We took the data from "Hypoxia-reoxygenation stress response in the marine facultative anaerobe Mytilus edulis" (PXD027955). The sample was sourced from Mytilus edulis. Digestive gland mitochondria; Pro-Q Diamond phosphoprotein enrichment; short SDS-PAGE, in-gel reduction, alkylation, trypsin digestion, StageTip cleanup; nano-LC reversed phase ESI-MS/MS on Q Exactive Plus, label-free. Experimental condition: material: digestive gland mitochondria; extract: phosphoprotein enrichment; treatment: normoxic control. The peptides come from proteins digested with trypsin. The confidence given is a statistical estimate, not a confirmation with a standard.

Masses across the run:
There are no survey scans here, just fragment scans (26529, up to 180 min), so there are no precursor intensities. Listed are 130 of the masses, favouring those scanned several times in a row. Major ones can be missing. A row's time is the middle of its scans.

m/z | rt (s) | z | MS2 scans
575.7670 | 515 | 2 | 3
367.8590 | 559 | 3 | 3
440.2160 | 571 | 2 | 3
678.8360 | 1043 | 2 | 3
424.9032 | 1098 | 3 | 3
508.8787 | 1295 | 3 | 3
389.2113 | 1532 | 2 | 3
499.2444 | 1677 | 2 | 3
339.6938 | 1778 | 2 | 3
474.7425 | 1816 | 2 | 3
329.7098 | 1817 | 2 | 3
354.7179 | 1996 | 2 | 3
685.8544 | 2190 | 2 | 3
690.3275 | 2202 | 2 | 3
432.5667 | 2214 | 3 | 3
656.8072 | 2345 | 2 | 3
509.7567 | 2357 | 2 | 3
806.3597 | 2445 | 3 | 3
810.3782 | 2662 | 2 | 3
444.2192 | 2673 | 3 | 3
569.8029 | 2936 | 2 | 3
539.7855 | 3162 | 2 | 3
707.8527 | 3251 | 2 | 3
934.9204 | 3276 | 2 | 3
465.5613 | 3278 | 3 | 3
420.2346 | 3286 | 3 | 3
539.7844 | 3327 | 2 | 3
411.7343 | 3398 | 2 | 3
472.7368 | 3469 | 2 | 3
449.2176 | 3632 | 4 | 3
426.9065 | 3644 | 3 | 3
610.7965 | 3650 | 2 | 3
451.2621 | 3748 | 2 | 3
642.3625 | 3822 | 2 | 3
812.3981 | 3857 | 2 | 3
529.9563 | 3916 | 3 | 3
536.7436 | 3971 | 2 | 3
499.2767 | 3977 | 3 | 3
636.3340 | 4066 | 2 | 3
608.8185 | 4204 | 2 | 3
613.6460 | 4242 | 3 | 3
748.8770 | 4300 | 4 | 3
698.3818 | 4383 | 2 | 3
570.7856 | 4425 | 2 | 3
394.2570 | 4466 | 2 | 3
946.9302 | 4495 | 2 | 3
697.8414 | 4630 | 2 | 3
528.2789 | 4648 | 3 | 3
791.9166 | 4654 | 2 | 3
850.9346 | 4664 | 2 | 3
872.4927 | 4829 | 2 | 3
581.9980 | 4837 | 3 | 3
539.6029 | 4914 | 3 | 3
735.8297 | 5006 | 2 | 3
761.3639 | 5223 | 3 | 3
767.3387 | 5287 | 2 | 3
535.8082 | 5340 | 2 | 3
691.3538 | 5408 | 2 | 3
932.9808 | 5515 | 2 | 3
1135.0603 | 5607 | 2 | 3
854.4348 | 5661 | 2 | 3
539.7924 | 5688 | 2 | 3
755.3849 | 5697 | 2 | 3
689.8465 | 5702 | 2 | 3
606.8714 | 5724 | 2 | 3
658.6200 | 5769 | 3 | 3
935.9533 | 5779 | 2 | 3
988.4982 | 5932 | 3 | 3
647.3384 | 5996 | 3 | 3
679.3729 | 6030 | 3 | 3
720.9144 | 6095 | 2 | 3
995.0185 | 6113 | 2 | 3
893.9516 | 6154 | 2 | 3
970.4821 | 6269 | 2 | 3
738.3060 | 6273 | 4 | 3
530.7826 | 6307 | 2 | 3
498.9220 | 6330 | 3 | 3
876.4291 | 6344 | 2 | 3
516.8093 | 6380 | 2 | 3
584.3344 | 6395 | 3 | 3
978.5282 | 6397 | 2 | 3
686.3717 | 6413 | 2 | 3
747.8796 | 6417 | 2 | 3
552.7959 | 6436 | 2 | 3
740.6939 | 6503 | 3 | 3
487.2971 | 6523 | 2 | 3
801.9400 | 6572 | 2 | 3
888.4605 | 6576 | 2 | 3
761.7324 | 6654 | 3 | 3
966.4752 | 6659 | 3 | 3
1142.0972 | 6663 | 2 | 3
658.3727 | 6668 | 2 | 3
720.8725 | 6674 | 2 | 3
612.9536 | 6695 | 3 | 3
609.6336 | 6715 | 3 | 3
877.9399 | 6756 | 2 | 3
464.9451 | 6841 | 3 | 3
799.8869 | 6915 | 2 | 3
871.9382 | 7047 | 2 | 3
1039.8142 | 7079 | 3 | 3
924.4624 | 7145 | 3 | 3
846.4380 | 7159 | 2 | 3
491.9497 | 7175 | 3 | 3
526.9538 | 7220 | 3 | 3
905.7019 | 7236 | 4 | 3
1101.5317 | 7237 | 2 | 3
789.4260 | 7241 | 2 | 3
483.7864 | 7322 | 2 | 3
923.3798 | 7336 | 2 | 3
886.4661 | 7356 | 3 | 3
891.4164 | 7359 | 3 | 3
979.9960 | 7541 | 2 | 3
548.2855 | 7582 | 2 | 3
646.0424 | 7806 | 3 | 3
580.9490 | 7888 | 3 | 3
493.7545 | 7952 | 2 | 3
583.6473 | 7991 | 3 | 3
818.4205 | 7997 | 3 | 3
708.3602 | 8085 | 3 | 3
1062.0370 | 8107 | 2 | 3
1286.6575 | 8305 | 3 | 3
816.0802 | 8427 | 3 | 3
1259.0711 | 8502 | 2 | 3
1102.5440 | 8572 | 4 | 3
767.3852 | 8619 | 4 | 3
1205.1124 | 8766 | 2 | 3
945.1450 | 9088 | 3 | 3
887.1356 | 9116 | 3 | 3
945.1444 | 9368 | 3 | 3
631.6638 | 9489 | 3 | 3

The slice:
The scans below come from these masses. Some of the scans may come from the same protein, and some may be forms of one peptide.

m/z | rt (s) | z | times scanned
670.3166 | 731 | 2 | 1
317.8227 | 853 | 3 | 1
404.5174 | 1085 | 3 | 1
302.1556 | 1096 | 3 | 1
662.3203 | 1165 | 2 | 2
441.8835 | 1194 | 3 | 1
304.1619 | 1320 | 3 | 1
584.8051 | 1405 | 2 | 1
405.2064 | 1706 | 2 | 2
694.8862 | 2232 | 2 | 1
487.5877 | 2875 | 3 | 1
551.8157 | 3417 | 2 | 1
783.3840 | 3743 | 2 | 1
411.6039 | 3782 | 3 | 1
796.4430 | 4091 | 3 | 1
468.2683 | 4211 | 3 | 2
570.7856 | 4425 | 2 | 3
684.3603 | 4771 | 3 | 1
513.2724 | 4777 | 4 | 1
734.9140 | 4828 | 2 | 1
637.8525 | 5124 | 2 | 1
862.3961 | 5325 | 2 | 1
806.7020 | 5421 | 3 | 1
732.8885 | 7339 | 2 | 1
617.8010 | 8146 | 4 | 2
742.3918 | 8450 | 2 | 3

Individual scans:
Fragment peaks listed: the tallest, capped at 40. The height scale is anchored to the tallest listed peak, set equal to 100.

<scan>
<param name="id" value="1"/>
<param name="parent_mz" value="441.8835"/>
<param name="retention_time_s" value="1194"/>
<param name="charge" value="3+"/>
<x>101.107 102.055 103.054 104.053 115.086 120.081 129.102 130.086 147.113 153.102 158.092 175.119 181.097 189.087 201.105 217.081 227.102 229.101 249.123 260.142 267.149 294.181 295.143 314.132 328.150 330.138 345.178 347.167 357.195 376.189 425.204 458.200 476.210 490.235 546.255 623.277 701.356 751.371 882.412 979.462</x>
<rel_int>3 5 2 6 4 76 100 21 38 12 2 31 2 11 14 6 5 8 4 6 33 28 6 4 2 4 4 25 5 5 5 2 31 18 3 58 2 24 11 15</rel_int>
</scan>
Ion assignments: y1 175.119, y3 347.167, y4 476.210, y5 623.277, y6 751.371, y6++ 376.189, y7 882.412, y8 979.462, y8++ 490.235, b3 345.178, b6 701.356, y1-NH3 158.092, y3-NH3 330.138, y4-H2O 458.200, b3-NH3 328.150, b4-NH3 425.204, a1 101.107, internal SE-CO 189.087, internal PM-CO 201.105, internal SE 217.081, internal EP 227.102, internal PM 229.101, internal MK 260.142, internal SEP 314.132, internal PMK 357.195, Imm-E 102.055, Imm-M 104.053, Imm-F 120.081
Top candidate: KSEPMKFEGDR (prob. 99%)

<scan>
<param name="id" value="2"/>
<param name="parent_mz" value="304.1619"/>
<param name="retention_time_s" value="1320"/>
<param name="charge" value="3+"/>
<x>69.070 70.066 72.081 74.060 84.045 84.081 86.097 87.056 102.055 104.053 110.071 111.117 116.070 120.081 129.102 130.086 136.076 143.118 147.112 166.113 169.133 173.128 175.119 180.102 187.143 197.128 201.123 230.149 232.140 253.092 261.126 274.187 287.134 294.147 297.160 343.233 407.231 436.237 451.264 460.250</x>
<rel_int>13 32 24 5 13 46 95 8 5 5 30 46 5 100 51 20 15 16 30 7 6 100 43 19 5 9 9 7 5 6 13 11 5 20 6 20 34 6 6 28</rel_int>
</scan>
Ion assignments: no ion series assigned
Top candidate: unknown

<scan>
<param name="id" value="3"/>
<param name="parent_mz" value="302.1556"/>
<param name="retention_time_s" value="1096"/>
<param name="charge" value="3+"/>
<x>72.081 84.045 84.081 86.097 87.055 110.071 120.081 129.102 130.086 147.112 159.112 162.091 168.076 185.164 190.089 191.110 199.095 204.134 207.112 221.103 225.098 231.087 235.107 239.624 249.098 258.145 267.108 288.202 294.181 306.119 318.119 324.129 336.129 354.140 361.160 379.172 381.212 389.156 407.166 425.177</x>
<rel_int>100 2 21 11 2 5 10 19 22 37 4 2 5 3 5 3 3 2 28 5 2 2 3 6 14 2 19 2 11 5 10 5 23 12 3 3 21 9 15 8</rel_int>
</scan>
Ion assignments: y1 147.112, y2 294.181, y3 381.212, y3++ 191.110, b2 267.108, b3 354.140, b4 425.177, y1-H2O 129.102, y1-NH3 130.086, b2-H2O 249.098, b3-H2O 336.129, b4-H2O 407.166, internal SF-CO 207.112, internal HS 225.098, internal SF 235.107, internal SAV 258.145, Imm-V 72.081, Imm-E-H2O 84.045, Imm-K-NH3 84.081, Imm-H 110.071, Imm-F 120.081
Top candidate: EHSAVSFK (prob. 99%)

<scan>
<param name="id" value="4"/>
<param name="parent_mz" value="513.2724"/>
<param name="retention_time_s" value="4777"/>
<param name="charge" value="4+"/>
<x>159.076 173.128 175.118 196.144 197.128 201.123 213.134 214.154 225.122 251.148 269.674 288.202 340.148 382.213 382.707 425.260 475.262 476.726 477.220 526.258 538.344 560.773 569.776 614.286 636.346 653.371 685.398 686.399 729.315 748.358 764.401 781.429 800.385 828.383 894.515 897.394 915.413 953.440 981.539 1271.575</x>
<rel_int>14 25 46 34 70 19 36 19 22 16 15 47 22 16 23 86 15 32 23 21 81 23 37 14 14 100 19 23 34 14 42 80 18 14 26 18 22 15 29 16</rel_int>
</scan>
Ion assignments: y1 175.118, y2 288.202, y3 425.260, y3++ 213.134, y4 538.344, y4++ 269.674, y5 653.371, y6 781.429, y7 894.515, y8 981.539, y5-NH3 636.346, y6-NH3 764.401, y6-H2O++ 382.213, y6-NH3++ 382.707, b2-NH3 225.122, b3-NH3 340.148, b8-H2O++ 476.726, b8-NH3++ 477.220, b9-H2O++ 526.258, b10-H2O++ 569.776, b13-NH3++ 748.358, a2 214.154, internal SL-CO 173.128, internal SL 201.123, internal IH 251.148
Top candidate: QLDAEREQVSLQDIHLR (prob. 99%)

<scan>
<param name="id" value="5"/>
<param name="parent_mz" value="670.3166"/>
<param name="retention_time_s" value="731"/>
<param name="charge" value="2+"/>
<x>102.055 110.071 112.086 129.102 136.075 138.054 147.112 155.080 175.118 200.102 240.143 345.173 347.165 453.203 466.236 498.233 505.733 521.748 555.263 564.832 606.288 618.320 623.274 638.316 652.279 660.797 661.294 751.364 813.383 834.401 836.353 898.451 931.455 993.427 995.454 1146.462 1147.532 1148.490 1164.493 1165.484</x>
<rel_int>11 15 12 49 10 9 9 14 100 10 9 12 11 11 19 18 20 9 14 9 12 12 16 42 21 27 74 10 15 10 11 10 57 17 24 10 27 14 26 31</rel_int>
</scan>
Compared with scan 1, this peptide measures about 15.99 Da heavier. Recurring here: scan 1's b3, y1, y3, y5 and y6. Shifted by that mass, divided by the ion's charge: that scan's y8 to 995.454, y8++ to 498.233.
Ion assignments: y1 175.118, y3 347.165, y5 623.274, y6 751.364, y8 995.454, y8++ 498.233, b3 345.173, y7-CH4SO 834.401, y8-CH4SO 931.455, y10-CH4SO 1147.532, b10-NH3 1148.490, precursor-CH4SO++ 638.316, Imm-E 102.055, Imm-R-NH3 112.086
Top candidate: KSEPM[Oxidation]KFEGDR (prob. 99%)

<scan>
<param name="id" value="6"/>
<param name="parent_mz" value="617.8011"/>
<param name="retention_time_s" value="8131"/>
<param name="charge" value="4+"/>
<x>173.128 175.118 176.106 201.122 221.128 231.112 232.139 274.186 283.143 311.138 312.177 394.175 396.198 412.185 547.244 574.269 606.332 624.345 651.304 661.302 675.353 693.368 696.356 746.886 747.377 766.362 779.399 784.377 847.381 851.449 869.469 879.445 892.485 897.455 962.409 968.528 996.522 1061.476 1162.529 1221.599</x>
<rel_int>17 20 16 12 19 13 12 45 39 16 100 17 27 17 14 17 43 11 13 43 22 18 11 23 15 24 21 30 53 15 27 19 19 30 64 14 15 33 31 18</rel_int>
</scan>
Ion assignments: y1 175.118, y2 312.177, y4 574.269, y5 661.302, y6 847.381, y7 962.409, y8 1061.476, y9 1162.529, b5 624.345, b6 784.377, b7 897.455, b8 996.522, b3-H2O 396.198, b5-H2O 606.332, b6-H2O 766.362, b7-H2O 879.445, a8 968.528, internal TV-CO 173.128, internal TV 201.122, internal FY-CO 283.143, internal FY 311.138, internal FYT-H2O 394.175, internal FYT 412.185
Top candidate: EQRPLC[Carbamidomethyl]LVFYTVDWSFDHR (prob. 99%)

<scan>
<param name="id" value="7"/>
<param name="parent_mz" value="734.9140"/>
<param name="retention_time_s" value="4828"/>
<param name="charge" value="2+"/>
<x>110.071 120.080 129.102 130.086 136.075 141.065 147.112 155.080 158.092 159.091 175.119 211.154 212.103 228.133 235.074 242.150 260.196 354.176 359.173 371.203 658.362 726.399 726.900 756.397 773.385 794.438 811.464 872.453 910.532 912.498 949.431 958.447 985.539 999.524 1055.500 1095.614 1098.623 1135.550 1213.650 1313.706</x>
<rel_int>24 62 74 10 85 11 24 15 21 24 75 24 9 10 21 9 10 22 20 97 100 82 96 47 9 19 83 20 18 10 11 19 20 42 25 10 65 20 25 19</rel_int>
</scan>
Ion assignments: y1 175.119, y6 658.362, y7 773.385, y8 872.453, y9 985.539, y10 1098.623, y11 1213.650, b3 371.203, b7 811.464, b8 910.532, b10 1095.614, y1-NH3 158.092, b3-NH3 354.176, b7-NH3 794.438, precursor-NH3++ 726.399, precursor-NH3++ iso1 726.900
Top candidate: RVDILVDVANQAR (prob. 99%)

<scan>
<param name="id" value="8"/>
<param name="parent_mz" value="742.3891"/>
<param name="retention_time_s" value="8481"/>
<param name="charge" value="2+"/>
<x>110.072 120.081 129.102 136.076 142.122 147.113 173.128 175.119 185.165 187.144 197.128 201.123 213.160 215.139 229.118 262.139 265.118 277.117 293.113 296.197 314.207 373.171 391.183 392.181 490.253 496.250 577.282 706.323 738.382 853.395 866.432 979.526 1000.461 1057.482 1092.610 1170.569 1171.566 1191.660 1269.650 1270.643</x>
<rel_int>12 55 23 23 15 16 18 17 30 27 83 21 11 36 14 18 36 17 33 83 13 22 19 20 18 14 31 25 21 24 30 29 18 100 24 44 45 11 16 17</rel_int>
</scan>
Ion assignments: y1 147.113, y2 262.139, y3 391.183, y4 490.253, y5 577.282, y6 706.323, y7 853.395, y8 1000.461, y9 1057.482, y10 1170.569, b2 215.139, b3 314.207, y1-H2O 129.102, y3-H2O 373.171, b2-H2O 197.128, b3-H2O 296.197, a2 187.144, internal TV-CO 173.128, internal VI-CO 185.165, internal TV 201.123, internal VI 213.160, internal VE 229.118, internal FE 277.117, Imm-F 120.081, y10 iso1 1171.566
Top candidate: LTVIGFFESVEDK (prob. 99%)
Another precursor seems to contribute: EYVLLQLEASYR [z=2] - y1 175.119, b2 293.113, b3 392.181, y4 496.250, y6 738.382, y7 866.432, y8 979.526, y9 1092.610

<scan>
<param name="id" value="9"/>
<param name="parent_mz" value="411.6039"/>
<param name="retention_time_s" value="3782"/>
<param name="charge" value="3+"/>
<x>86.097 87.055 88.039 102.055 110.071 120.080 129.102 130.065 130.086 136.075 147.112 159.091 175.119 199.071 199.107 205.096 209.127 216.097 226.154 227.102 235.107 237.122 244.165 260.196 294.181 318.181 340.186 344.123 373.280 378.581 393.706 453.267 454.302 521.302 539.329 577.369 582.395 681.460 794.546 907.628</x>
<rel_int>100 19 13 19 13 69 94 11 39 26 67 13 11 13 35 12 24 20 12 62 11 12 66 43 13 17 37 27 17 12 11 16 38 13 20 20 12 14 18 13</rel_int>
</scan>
Ion assignments: y1 147.112, y2 244.165, y4 454.302, y5 582.395, y6 681.460, y7 794.546, y8 907.628, y10+++ 378.581, y1-H2O 129.102, y1-NH3 130.086, y2-H2O 226.154, internal PEI 340.186, internal PEII 453.267, Imm-L/I 86.097, Imm-E 102.055
Top candidate: VPEIIVKPLPK (prob. 99%)

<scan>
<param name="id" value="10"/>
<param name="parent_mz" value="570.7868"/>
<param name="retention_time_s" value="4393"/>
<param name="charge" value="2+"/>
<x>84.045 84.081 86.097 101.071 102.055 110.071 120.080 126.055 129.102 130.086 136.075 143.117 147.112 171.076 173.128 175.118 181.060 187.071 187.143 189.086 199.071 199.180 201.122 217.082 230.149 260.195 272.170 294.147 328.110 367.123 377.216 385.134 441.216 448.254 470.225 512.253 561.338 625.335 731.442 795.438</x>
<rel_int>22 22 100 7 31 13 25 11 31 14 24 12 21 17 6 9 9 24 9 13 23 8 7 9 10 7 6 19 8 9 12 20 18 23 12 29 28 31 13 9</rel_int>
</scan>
Ion assignments: y1 147.112, y2 294.147, y3 441.216, y4 512.253, y5 625.335, y7 795.438, b2 217.082, y1-H2O 129.102, y1-NH3 130.086, y2-CH4SO 230.149, y3-CH4SO 377.216, y4-CH4SO 448.254, y5-CH4SO 561.338, y7-CH4SO 731.442, b2-H2O 199.071, b3-H2O 328.110, b4-H2O 385.134, a1 102.055, a2 189.086, internal EG 187.071, Imm-E-H2O 84.045, Imm-K-NH3 84.081, Imm-L/I 86.097, Imm-F 120.080
Top candidate: ESEGIIAFM[Oxidation]K (prob. 90%)

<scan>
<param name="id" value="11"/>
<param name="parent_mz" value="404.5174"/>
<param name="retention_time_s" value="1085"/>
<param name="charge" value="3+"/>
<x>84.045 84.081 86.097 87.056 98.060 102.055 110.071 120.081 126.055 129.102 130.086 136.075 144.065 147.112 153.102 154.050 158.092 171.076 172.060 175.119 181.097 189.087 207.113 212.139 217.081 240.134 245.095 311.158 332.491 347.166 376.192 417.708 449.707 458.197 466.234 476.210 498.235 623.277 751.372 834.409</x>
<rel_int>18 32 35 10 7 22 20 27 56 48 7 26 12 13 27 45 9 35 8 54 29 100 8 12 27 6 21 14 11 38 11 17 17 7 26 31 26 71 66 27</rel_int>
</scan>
Compared with scan 5, the neutral mass is about 128.09 Da lighter. Shared peaks include that scan's y1, y3, y5, y6 and y8++. Shifted by that mass: that scan's b3 to 217.081 (b2 here).
Ion assignments: y1 175.119, y3 347.166, y4 476.210, y5 623.277, y6 751.372, y6++ 376.192, y7++ 449.707, y8++ 498.235, y8+++ 332.491, b2 217.081, y1-NH3 158.092, y4-H2O 458.197, y7-CH4SO 834.409, y7-CH4SO++ 417.708, y8-CH4SO++ 466.234, a2 189.087, internal PM[Oxidation] 245.095, Imm-E-H2O 84.045, Imm-K-NH3 84.081, Imm-E 102.055, Imm-F 120.081
Top candidate: SEPM[Oxidation]KFEGDR (prob. 99%)

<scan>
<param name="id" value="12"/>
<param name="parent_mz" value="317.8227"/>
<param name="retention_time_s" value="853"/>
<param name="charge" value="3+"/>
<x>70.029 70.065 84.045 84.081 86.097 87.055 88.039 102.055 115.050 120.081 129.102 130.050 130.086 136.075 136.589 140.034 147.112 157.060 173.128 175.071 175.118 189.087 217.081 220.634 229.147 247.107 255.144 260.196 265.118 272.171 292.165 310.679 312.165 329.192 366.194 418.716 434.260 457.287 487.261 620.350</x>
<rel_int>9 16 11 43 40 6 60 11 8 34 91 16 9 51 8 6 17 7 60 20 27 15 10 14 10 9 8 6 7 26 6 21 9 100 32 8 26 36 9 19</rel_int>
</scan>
Ion assignments: y1 175.118, y2 272.171, y2++ 136.589, y3 329.192, y4 457.287, y4++ 229.147, y5 620.350, y5++ 310.679, y7++ 418.716, y2-NH3 255.144, y3-NH3 312.165, y4-NH3++ 220.634, y6-H2O++ 366.194, a1 88.039, a2 175.071, internal SE-CO 189.087, internal SE 217.081, internal YK 292.165, Imm-P 70.065, Imm-E-H2O 84.045, Imm-K-NH3 84.081, Imm-E 102.055, Imm-Y 136.075
Top candidate: DSEYKGPR (prob. 99%)

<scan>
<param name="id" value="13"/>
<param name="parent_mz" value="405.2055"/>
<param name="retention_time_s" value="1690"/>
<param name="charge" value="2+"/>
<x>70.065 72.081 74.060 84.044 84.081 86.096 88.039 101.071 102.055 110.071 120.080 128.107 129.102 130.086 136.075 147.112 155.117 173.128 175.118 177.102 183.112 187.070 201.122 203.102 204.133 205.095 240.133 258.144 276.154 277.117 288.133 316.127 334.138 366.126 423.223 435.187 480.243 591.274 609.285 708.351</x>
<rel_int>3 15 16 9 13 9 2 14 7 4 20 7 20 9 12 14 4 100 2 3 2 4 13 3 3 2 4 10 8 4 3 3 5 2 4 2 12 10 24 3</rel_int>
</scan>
Ion assignments: y1 147.112, y2 276.154, y3 423.223, y4 480.243, y5 609.285, y6 708.351, b2 201.122, y1-H2O 129.102, y1-NH3 130.086, y2-H2O 258.144, y5-H2O 591.274, b2-H2O 183.112, a1 74.060, a2 173.128, internal GF-CO 177.102, internal EG 187.070, internal GF 205.095, internal FE 277.117, internal EGF-H2O 316.127, internal EGF 334.138, Imm-V 72.081, Imm-E-H2O 84.044, Imm-K-NH3 84.081, Imm-E 102.055, Imm-F 120.080
Top candidate: TVEGFEK (prob. 99%)

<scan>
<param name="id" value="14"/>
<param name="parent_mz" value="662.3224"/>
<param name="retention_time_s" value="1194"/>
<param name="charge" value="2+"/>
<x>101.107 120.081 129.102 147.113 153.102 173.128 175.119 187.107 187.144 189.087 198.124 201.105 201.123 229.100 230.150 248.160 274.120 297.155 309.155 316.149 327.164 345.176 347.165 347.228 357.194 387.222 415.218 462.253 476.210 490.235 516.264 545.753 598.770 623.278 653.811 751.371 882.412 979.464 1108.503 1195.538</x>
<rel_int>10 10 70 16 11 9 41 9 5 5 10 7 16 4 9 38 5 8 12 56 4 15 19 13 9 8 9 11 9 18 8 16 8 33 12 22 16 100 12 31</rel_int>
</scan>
Same neutral mass as scan 1, at another charge and at about the same time. Recurring here: scan 1's y1, y3, y4, y5, y6, y7, y8 and y8++.
Ion assignments: y1 175.119, y3 347.165, y4 476.210, y5 623.278, y6 751.371, y7 882.412, y8 979.464, y8++ 490.235, y9 1108.503, y10 1195.538, b3 345.176, y9-H2O++ 545.753, b2-H2O 198.124, b3-H2O 327.164, a1 101.107, precursor-NH3++ 653.811, internal PM-CO 201.105, internal PM 229.100, internal PMK 357.194, Imm-F 120.081
Top candidate: KSEPMKFEGDR (prob. 99%)

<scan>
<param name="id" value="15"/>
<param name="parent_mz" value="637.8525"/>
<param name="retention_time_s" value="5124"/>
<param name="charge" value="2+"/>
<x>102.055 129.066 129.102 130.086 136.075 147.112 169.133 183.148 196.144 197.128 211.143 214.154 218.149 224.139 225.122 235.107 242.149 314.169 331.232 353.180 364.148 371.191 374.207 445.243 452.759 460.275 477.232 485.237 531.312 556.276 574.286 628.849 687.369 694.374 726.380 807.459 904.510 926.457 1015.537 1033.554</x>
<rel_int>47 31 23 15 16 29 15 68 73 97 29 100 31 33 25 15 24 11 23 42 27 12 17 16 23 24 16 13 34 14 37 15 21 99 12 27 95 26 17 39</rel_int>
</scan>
Ion assignments: y1 147.112, y2 218.149, y3 331.232, y4 460.275, y5 531.312, y6 694.374, y7 807.459, y8 904.510, y8++ 452.759, y9 1033.554, b2 242.149, b3 371.191, y1-H2O 129.102, y1-NH3 130.086, y9-H2O 1015.537, b2-H2O 224.139, b2-NH3 225.122, b3-H2O 353.180, b6-H2O 726.380, b8-H2O 926.457, a2 214.154, precursor-H2O++ 628.849, internal PI-CO 183.148, internal PI 211.143, internal YA 235.107, internal AEL 314.169, internal YAE 364.148, internal PIY 374.207, internal PIYA 445.243, internal IYAE 477.232, internal PIYAE 574.286, internal PIYAEL 687.369, Imm-E 102.055, Imm-Y 136.075
Top candidate: QIEPIYAELAK (prob. 99%)

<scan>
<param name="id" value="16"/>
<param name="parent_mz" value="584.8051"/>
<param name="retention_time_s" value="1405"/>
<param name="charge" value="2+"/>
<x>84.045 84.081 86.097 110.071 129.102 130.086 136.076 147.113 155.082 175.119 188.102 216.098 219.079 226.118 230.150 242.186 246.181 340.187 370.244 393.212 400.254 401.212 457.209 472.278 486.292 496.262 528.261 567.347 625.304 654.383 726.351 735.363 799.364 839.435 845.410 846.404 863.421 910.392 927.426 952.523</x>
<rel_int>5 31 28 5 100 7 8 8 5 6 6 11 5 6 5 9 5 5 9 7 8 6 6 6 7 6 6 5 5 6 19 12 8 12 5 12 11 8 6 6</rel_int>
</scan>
Ion assignments: y1 147.113, y3 457.209, y6 799.364, y7 927.426, y8++ 528.261, b2 242.186, b3 370.244, y1-H2O 129.102, y1-NH3 130.086, y2-CH4SO 230.150, y3-CH4SO 393.212, y6-CH4SO 735.363, y7-CH4SO 863.421, y7-NH3 910.392, y8-CH4SO++ 496.262, Imm-Q-NH3 84.045, Imm-K-NH3 84.081, Imm-L/I 86.097, Imm-Y 136.076
Top candidate: LKQVQDYM[Oxidation]K (prob. 99%)

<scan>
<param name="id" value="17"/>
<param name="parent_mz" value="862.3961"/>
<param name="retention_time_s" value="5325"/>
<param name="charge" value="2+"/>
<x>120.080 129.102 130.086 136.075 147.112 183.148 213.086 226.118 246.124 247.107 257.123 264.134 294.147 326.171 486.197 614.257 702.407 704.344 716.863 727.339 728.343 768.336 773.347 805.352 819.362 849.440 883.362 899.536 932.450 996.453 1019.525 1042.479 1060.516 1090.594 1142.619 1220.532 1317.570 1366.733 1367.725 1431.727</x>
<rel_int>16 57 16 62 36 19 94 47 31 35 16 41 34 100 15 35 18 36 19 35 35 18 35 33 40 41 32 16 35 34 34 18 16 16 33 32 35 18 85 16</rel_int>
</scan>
Ion assignments: y1 147.112, y2 294.147, y6 768.336, y7 883.362, y8 996.453, y13++ 805.352, b3 326.171, b6 727.339, b9 1042.479, y1-H2O 129.102, y1-NH3 130.086, y7-CH4SO 819.362, y8-CH4SO 932.450, y10-CH4SO 1220.532, y13-CH4SO++ 773.347, a2 183.148, internal PDLC[Carbamidomethyl] 486.197, internal PDLC[Carbamidomethyl]Q 614.257, b6 iso1 728.343
Top candidate: IPDLC[Carbamidomethyl]QIDSC[Carbamidomethyl]NLM[Oxidation]K as its M+1 isotope (prob. 99%)

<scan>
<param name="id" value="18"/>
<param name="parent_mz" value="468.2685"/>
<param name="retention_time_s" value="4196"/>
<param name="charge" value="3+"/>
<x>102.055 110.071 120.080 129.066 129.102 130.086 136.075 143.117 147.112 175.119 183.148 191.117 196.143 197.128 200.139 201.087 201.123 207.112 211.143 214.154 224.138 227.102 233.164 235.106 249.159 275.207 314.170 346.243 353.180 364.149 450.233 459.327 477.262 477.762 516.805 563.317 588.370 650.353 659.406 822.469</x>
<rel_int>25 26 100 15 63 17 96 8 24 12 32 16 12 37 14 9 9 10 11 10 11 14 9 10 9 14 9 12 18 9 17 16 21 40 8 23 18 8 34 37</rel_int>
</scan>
Relative to scan 15, this peptide measures about 128.09 Da heavier. Recurring here: scan 15's y1. Shifted by that mass: scan 15's y2 to 346.243 (y3 here), y3 to 459.327 (y4 here), y4 to 588.370 (y5 here), y5 to 659.406 (y6 here), y6 to 822.469 (y7 here).
Ion assignments: y1 147.112, y2 275.207, y3 346.243, y4 459.327, y5 588.370, y6 659.406, y7 822.469, y9++ 516.805, y1-H2O 129.102, y1-NH3 130.086, b2-H2O 224.138, b3-H2O 353.180, b4-H2O 450.233, b5-H2O 563.317, a2 214.154, internal PI-CO 183.148, internal AK 200.139, internal AE 201.087, internal YA-CO 207.112, internal PI 211.143, internal EP 227.102, internal YA 235.106, internal AEL 314.170, internal YAE 364.149, Imm-E 102.055, Imm-Y 136.075
Top candidate: QIEPIYAELAKK (prob. 99%)

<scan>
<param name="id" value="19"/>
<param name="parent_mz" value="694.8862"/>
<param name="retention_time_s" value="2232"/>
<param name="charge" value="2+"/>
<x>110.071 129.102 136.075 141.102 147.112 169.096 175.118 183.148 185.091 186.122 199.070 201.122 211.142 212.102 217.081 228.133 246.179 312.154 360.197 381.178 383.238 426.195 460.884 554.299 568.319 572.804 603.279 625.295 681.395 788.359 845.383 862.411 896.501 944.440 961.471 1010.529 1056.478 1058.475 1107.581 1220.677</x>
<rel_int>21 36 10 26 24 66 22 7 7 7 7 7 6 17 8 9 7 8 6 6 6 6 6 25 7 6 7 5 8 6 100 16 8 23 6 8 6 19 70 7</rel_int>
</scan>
Ion assignments: y1 147.112, y2 246.179, y3 383.238, y5 568.319, y6 681.395, y8 896.501, y9 1010.529, y10 1107.581, y10++ 554.299, y11 1220.677, b2 169.096, y1-H2O 129.102, a2 141.102, internal PL-CO 183.148, internal PL 211.142, internal PN 212.102, Imm-H 110.071
Top candidate: APLPNSQLANHVK (prob. 99%)

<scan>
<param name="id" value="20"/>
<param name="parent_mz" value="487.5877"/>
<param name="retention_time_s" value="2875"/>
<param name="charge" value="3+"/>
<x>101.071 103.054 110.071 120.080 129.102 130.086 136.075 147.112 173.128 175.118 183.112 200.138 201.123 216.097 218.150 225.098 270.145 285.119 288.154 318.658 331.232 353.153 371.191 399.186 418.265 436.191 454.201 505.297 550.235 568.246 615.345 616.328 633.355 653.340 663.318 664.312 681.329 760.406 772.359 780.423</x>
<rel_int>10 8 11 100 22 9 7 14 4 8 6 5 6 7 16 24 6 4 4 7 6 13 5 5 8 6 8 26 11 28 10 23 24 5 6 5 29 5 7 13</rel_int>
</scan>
Ion assignments: y1 147.112, y2 218.150, y3 331.232, y4 418.265, y5 505.297, y6 633.355, y7 780.423, b2 225.098, b3 353.153, b4 454.201, b5 568.246, b6 681.329, y1-H2O 129.102, y1-NH3 130.086, y2-H2O 200.138, y2-NH3 201.123, y6-H2O 615.345, y6-NH3 616.328, b4-H2O 436.191, b5-H2O 550.235, b6-H2O 663.318, internal TN 216.097, internal SSL-H2O 270.145, internal SSL 288.154, Imm-Q 101.071, Imm-H 110.071, Imm-F 120.080
Top candidate: SHQTNLFQSSLAK (prob. 99%)

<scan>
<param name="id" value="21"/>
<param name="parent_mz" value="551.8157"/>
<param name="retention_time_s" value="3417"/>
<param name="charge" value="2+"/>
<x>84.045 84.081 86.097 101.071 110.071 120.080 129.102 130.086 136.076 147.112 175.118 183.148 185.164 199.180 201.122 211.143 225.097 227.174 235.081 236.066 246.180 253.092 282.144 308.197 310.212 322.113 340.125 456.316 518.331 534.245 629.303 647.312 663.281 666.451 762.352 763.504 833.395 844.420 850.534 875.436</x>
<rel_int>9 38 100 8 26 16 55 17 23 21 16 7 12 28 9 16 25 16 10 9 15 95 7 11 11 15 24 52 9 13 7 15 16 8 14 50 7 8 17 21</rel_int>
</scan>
Ion assignments: y1 147.112, y2 246.180, y4 456.316, y6 666.451, y7 763.504, y8 850.534, b2 253.092, b3 340.125, b6 647.312, y1-H2O 129.102, y1-NH3 130.086, b2-H2O 235.081, b2-NH3 236.066, b3-H2O 322.113, b6-H2O 629.303, a2 225.097, internal PI-CO 183.148, internal PI 211.143, internal SPP 282.144, internal PPI 308.197, internal PLV 310.212, internal PPIPL 518.331, Imm-K-NH3 84.081, Imm-L/I 86.097, Imm-H 110.071
Top candidate: N[Deamidated]HSPPIPLVK (prob. 98%)

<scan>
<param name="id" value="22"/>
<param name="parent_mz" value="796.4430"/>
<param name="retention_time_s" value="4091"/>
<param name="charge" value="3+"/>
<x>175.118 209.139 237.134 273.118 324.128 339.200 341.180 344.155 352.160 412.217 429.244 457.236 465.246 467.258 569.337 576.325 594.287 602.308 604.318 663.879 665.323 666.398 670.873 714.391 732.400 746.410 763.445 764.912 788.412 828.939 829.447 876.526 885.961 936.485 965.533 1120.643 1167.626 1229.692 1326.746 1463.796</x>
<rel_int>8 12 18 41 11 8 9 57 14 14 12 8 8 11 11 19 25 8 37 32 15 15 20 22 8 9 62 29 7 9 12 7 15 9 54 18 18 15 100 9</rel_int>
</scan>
Ion assignments: y1 175.118, y5 569.337, y6 666.398, y7 763.445, y8 876.526, y12 1229.692, y13 1326.746, y13++ 663.879, y14 1463.796, y14++ 732.400, y18++ 965.533, b3 273.118, b4 344.155, b5 457.236, y7-NH3 746.410, a5 429.244, internal PLQ 339.200, internal PLQQ 467.258, internal PLQQH 604.318
Top candidate: SGQAIPLQQHPPAGQLPPPPVTR as its M+1 isotope (prob. 99%)

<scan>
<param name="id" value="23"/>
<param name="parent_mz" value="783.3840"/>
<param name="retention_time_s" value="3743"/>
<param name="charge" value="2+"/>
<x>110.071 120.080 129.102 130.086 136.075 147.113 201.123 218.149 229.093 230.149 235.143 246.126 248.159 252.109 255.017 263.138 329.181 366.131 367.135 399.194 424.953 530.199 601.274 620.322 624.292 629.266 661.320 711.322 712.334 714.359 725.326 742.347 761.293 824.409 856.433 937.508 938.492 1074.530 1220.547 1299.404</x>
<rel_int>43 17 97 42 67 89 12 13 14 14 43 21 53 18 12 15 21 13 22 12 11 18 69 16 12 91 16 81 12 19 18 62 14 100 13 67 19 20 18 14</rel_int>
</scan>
Ion assignments: y1 147.113, y2 218.149, y5 624.292, y6 711.322, y7 824.409, y8 937.508, b2 263.138, b5 629.266, b6 742.347, b10 1220.547, y1-H2O 129.102, y1-NH3 130.086, y2-NH3 201.123, y3-NH3 329.181, b6-NH3 725.326, a2 235.143, a5 601.274, a6 714.359, internal NH 252.109, internal SYD 366.131, internal DNH 367.135, internal YDNH 530.199, Imm-H 110.071, Imm-Y 136.075
Top candidate: VYDNHILSYDQAK (prob. 99%)

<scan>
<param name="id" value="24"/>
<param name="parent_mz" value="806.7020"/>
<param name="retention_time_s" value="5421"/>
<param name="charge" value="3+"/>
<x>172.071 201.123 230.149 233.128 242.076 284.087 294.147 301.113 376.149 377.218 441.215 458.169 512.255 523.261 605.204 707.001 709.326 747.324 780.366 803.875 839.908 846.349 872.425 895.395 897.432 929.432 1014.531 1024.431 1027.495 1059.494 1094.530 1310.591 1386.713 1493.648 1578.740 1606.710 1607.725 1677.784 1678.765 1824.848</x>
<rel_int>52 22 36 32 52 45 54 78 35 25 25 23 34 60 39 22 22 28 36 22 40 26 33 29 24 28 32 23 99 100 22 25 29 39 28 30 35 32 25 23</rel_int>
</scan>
Compared with scan 10, this peptide measures about 1277.53 Da heavier. Shared peaks include that scan's y2, y3 and y4.
Ion assignments: y2 294.147, y3 441.215, y4 512.255, y16++ 929.432, y18++ 1059.494, b2 172.071, b3 301.113, y2-CH4SO 230.149, y3-CH4SO 377.218, y16-CH4SO++ 897.432, y18-CH4SO++ 1027.495, b3-NH3 284.087, internal PYD 376.149
Top candidate: NGEPYDYEGPRESEGIIAFM[Oxidation]K (prob. 90%)

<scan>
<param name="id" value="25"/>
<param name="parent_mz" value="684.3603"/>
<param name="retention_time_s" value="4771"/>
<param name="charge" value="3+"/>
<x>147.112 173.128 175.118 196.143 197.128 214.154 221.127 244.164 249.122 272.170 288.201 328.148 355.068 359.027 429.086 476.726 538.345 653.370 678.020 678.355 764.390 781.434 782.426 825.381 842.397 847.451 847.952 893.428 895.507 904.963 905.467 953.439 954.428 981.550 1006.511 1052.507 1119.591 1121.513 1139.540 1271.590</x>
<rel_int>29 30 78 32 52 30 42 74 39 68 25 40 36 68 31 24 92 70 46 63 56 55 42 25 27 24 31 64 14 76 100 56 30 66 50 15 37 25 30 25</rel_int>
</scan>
Ion assignments: y1 175.118, y2 288.201, y4 538.345, y5 653.370, y6 781.434, y8 981.550, y14++ 847.451, y15++ 904.963, b7 842.397, b8-H2O++ 476.726, b9-NH3 1052.507, a2 214.154, precursor-H2O+++ 678.020, precursor-NH3+++ 678.355, y14++ iso1 847.952, y15++ iso1 905.467
Top candidate: QLDAEREQVSLQDIHLR as its M+1 isotope (prob. 98%)

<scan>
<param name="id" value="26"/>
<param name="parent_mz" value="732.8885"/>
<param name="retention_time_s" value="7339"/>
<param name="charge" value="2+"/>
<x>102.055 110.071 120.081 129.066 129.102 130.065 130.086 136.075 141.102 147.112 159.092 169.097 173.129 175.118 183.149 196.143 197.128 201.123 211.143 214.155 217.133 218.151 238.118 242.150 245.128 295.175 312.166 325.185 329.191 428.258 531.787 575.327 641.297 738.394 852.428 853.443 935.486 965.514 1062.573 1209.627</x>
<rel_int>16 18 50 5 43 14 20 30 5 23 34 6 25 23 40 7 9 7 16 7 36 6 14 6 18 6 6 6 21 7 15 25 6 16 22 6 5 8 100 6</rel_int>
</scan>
Ion assignments: y1 175.118, y3 329.191, y4 428.258, y5 575.327, y6 738.394, y7 852.428, y8 965.514, y9 1062.573, y9++ 531.787, y10 1209.627, y3-NH3 312.166, b3-H2O 238.118, internal PL-CO 183.149, internal VP 197.128, internal PL 211.143, internal PF-CO 217.133, internal PF 245.128, internal PLN 325.185, Imm-F 120.081, Imm-Y 136.075
Top candidate: ASPFPLNYFVPGR (prob. 99%)

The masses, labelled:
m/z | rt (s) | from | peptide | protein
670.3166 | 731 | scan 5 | KSEPM[Oxidation]KFEGDR | Protein disulfide-isomerase (A0A8S3RB33)
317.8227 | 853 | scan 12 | DSEYKGPR | Protein disulfide-isomerase (A0A8S3RB33)
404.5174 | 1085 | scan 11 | SEPM[Oxidation]KFEGDR | Protein disulfide-isomerase (A0A8S3RB33)
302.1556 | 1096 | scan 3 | EHSAVSFK | Protein disulfide-isomerase (A0A8S3RB33)
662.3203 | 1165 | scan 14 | KSEPMKFEGDR | Protein disulfide-isomerase (A0A8S3RB33)
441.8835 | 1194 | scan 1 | KSEPMKFEGDR | Protein disulfide-isomerase (A0A8S3RB33)
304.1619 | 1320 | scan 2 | unknown | -
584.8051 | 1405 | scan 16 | LKQVQDYM[Oxidation]K | Protein disulfide-isomerase (A0A8S3RB33)
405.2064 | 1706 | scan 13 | TVEGFEK | Protein disulfide-isomerase (A0A8S3RB33)
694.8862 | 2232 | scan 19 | APLPNSQLANHVK | MTX (A0A8S3RNG1)
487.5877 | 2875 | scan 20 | SHQTNLFQSSLAK | MTX (A0A8S3RNG1)
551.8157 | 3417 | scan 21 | N[Deamidated]HSPPIPLVK | Protein disulfide-isomerase (A0A8S3RB33)
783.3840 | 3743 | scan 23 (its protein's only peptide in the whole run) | VYDNHILSYDQAK | EXOG (A0A8S3SSQ1) (rests on one peptide)
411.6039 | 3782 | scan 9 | VPEIIVKPLPK | PIK3AP1 (A0A8S3SNU5)
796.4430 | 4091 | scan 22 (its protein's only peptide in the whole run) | SGQAIPLQQHPPAGQLPPPPVTR as its M+1 isotope | REPS (A0A8S3ST51) (rests on one peptide)
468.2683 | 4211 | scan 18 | QIEPIYAELAKK | Protein disulfide-isomerase (A0A8S3RB33)
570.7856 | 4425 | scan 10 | ESEGIIAFM[Oxidation]K | Protein disulfide-isomerase (A0A8S3RB33)
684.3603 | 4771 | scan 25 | QLDAEREQVSLQDIHLR as its M+1 isotope | Wiskott-Aldrich syndrome protein family member (A0A8S3VA01)
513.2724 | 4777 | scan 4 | QLDAEREQVSLQDIHLR | Wiskott-Aldrich syndrome protein family member (A0A8S3VA01)
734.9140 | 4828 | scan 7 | RVDILVDVANQAR | Protein disulfide-isomerase (A0A8S3RB33)
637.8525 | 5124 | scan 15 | QIEPIYAELAK | Protein disulfide-isomerase (A0A8S3RB33)
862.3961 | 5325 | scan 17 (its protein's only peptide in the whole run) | IPDLC[Carbamidomethyl]QIDSC[Carbamidomethyl]NLM[Oxidation]K as its M+1 isotope | EXOG (A0A8S3SSQ1) (rests on one peptide)
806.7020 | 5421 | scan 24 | NGEPYDYEGPRESEGIIAFM[Oxidation]K | Protein disulfide-isomerase (A0A8S3RB33)
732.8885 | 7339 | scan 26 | ASPFPLNYFVPGR | MTX (A0A8S3RNG1)
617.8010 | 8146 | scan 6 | EQRPLC[Carbamidomethyl]LVFYTVDWSFDHR | Protein disulfide-isomerase (A0A8S3RB33)
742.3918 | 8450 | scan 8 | LTVIGFFESVEDK | Protein disulfide-isomerase (A0A8S3RB33)

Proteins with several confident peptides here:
- Scans 1, 3, 5, 6, 7, 8, 10, 11, 12, 13, 14, 15, 16, 18, 21 and 24: 14 peptides of Protein disulfide-isomerase (MEDL_18638, A0A8S3RB33). These scans cover residues 121-141, 201-210, 239-246, 268-276, 280-305, 383-401, 534-545, 584-601 and 605-612 of its 617 residues.
- Scans 17 and 23: 2 peptides of EXOG (MEDL_36717, A0A8S3SSQ1). These scans cover residues 58-70 and 253-266 of its 273 residues.
- Scans 19, 20 and 26: 3 peptides of MTX (MEDL_23871, A0A8S3RNG1). These scans cover residues 43-55, 134-146 and 216-228 of its 286 residues.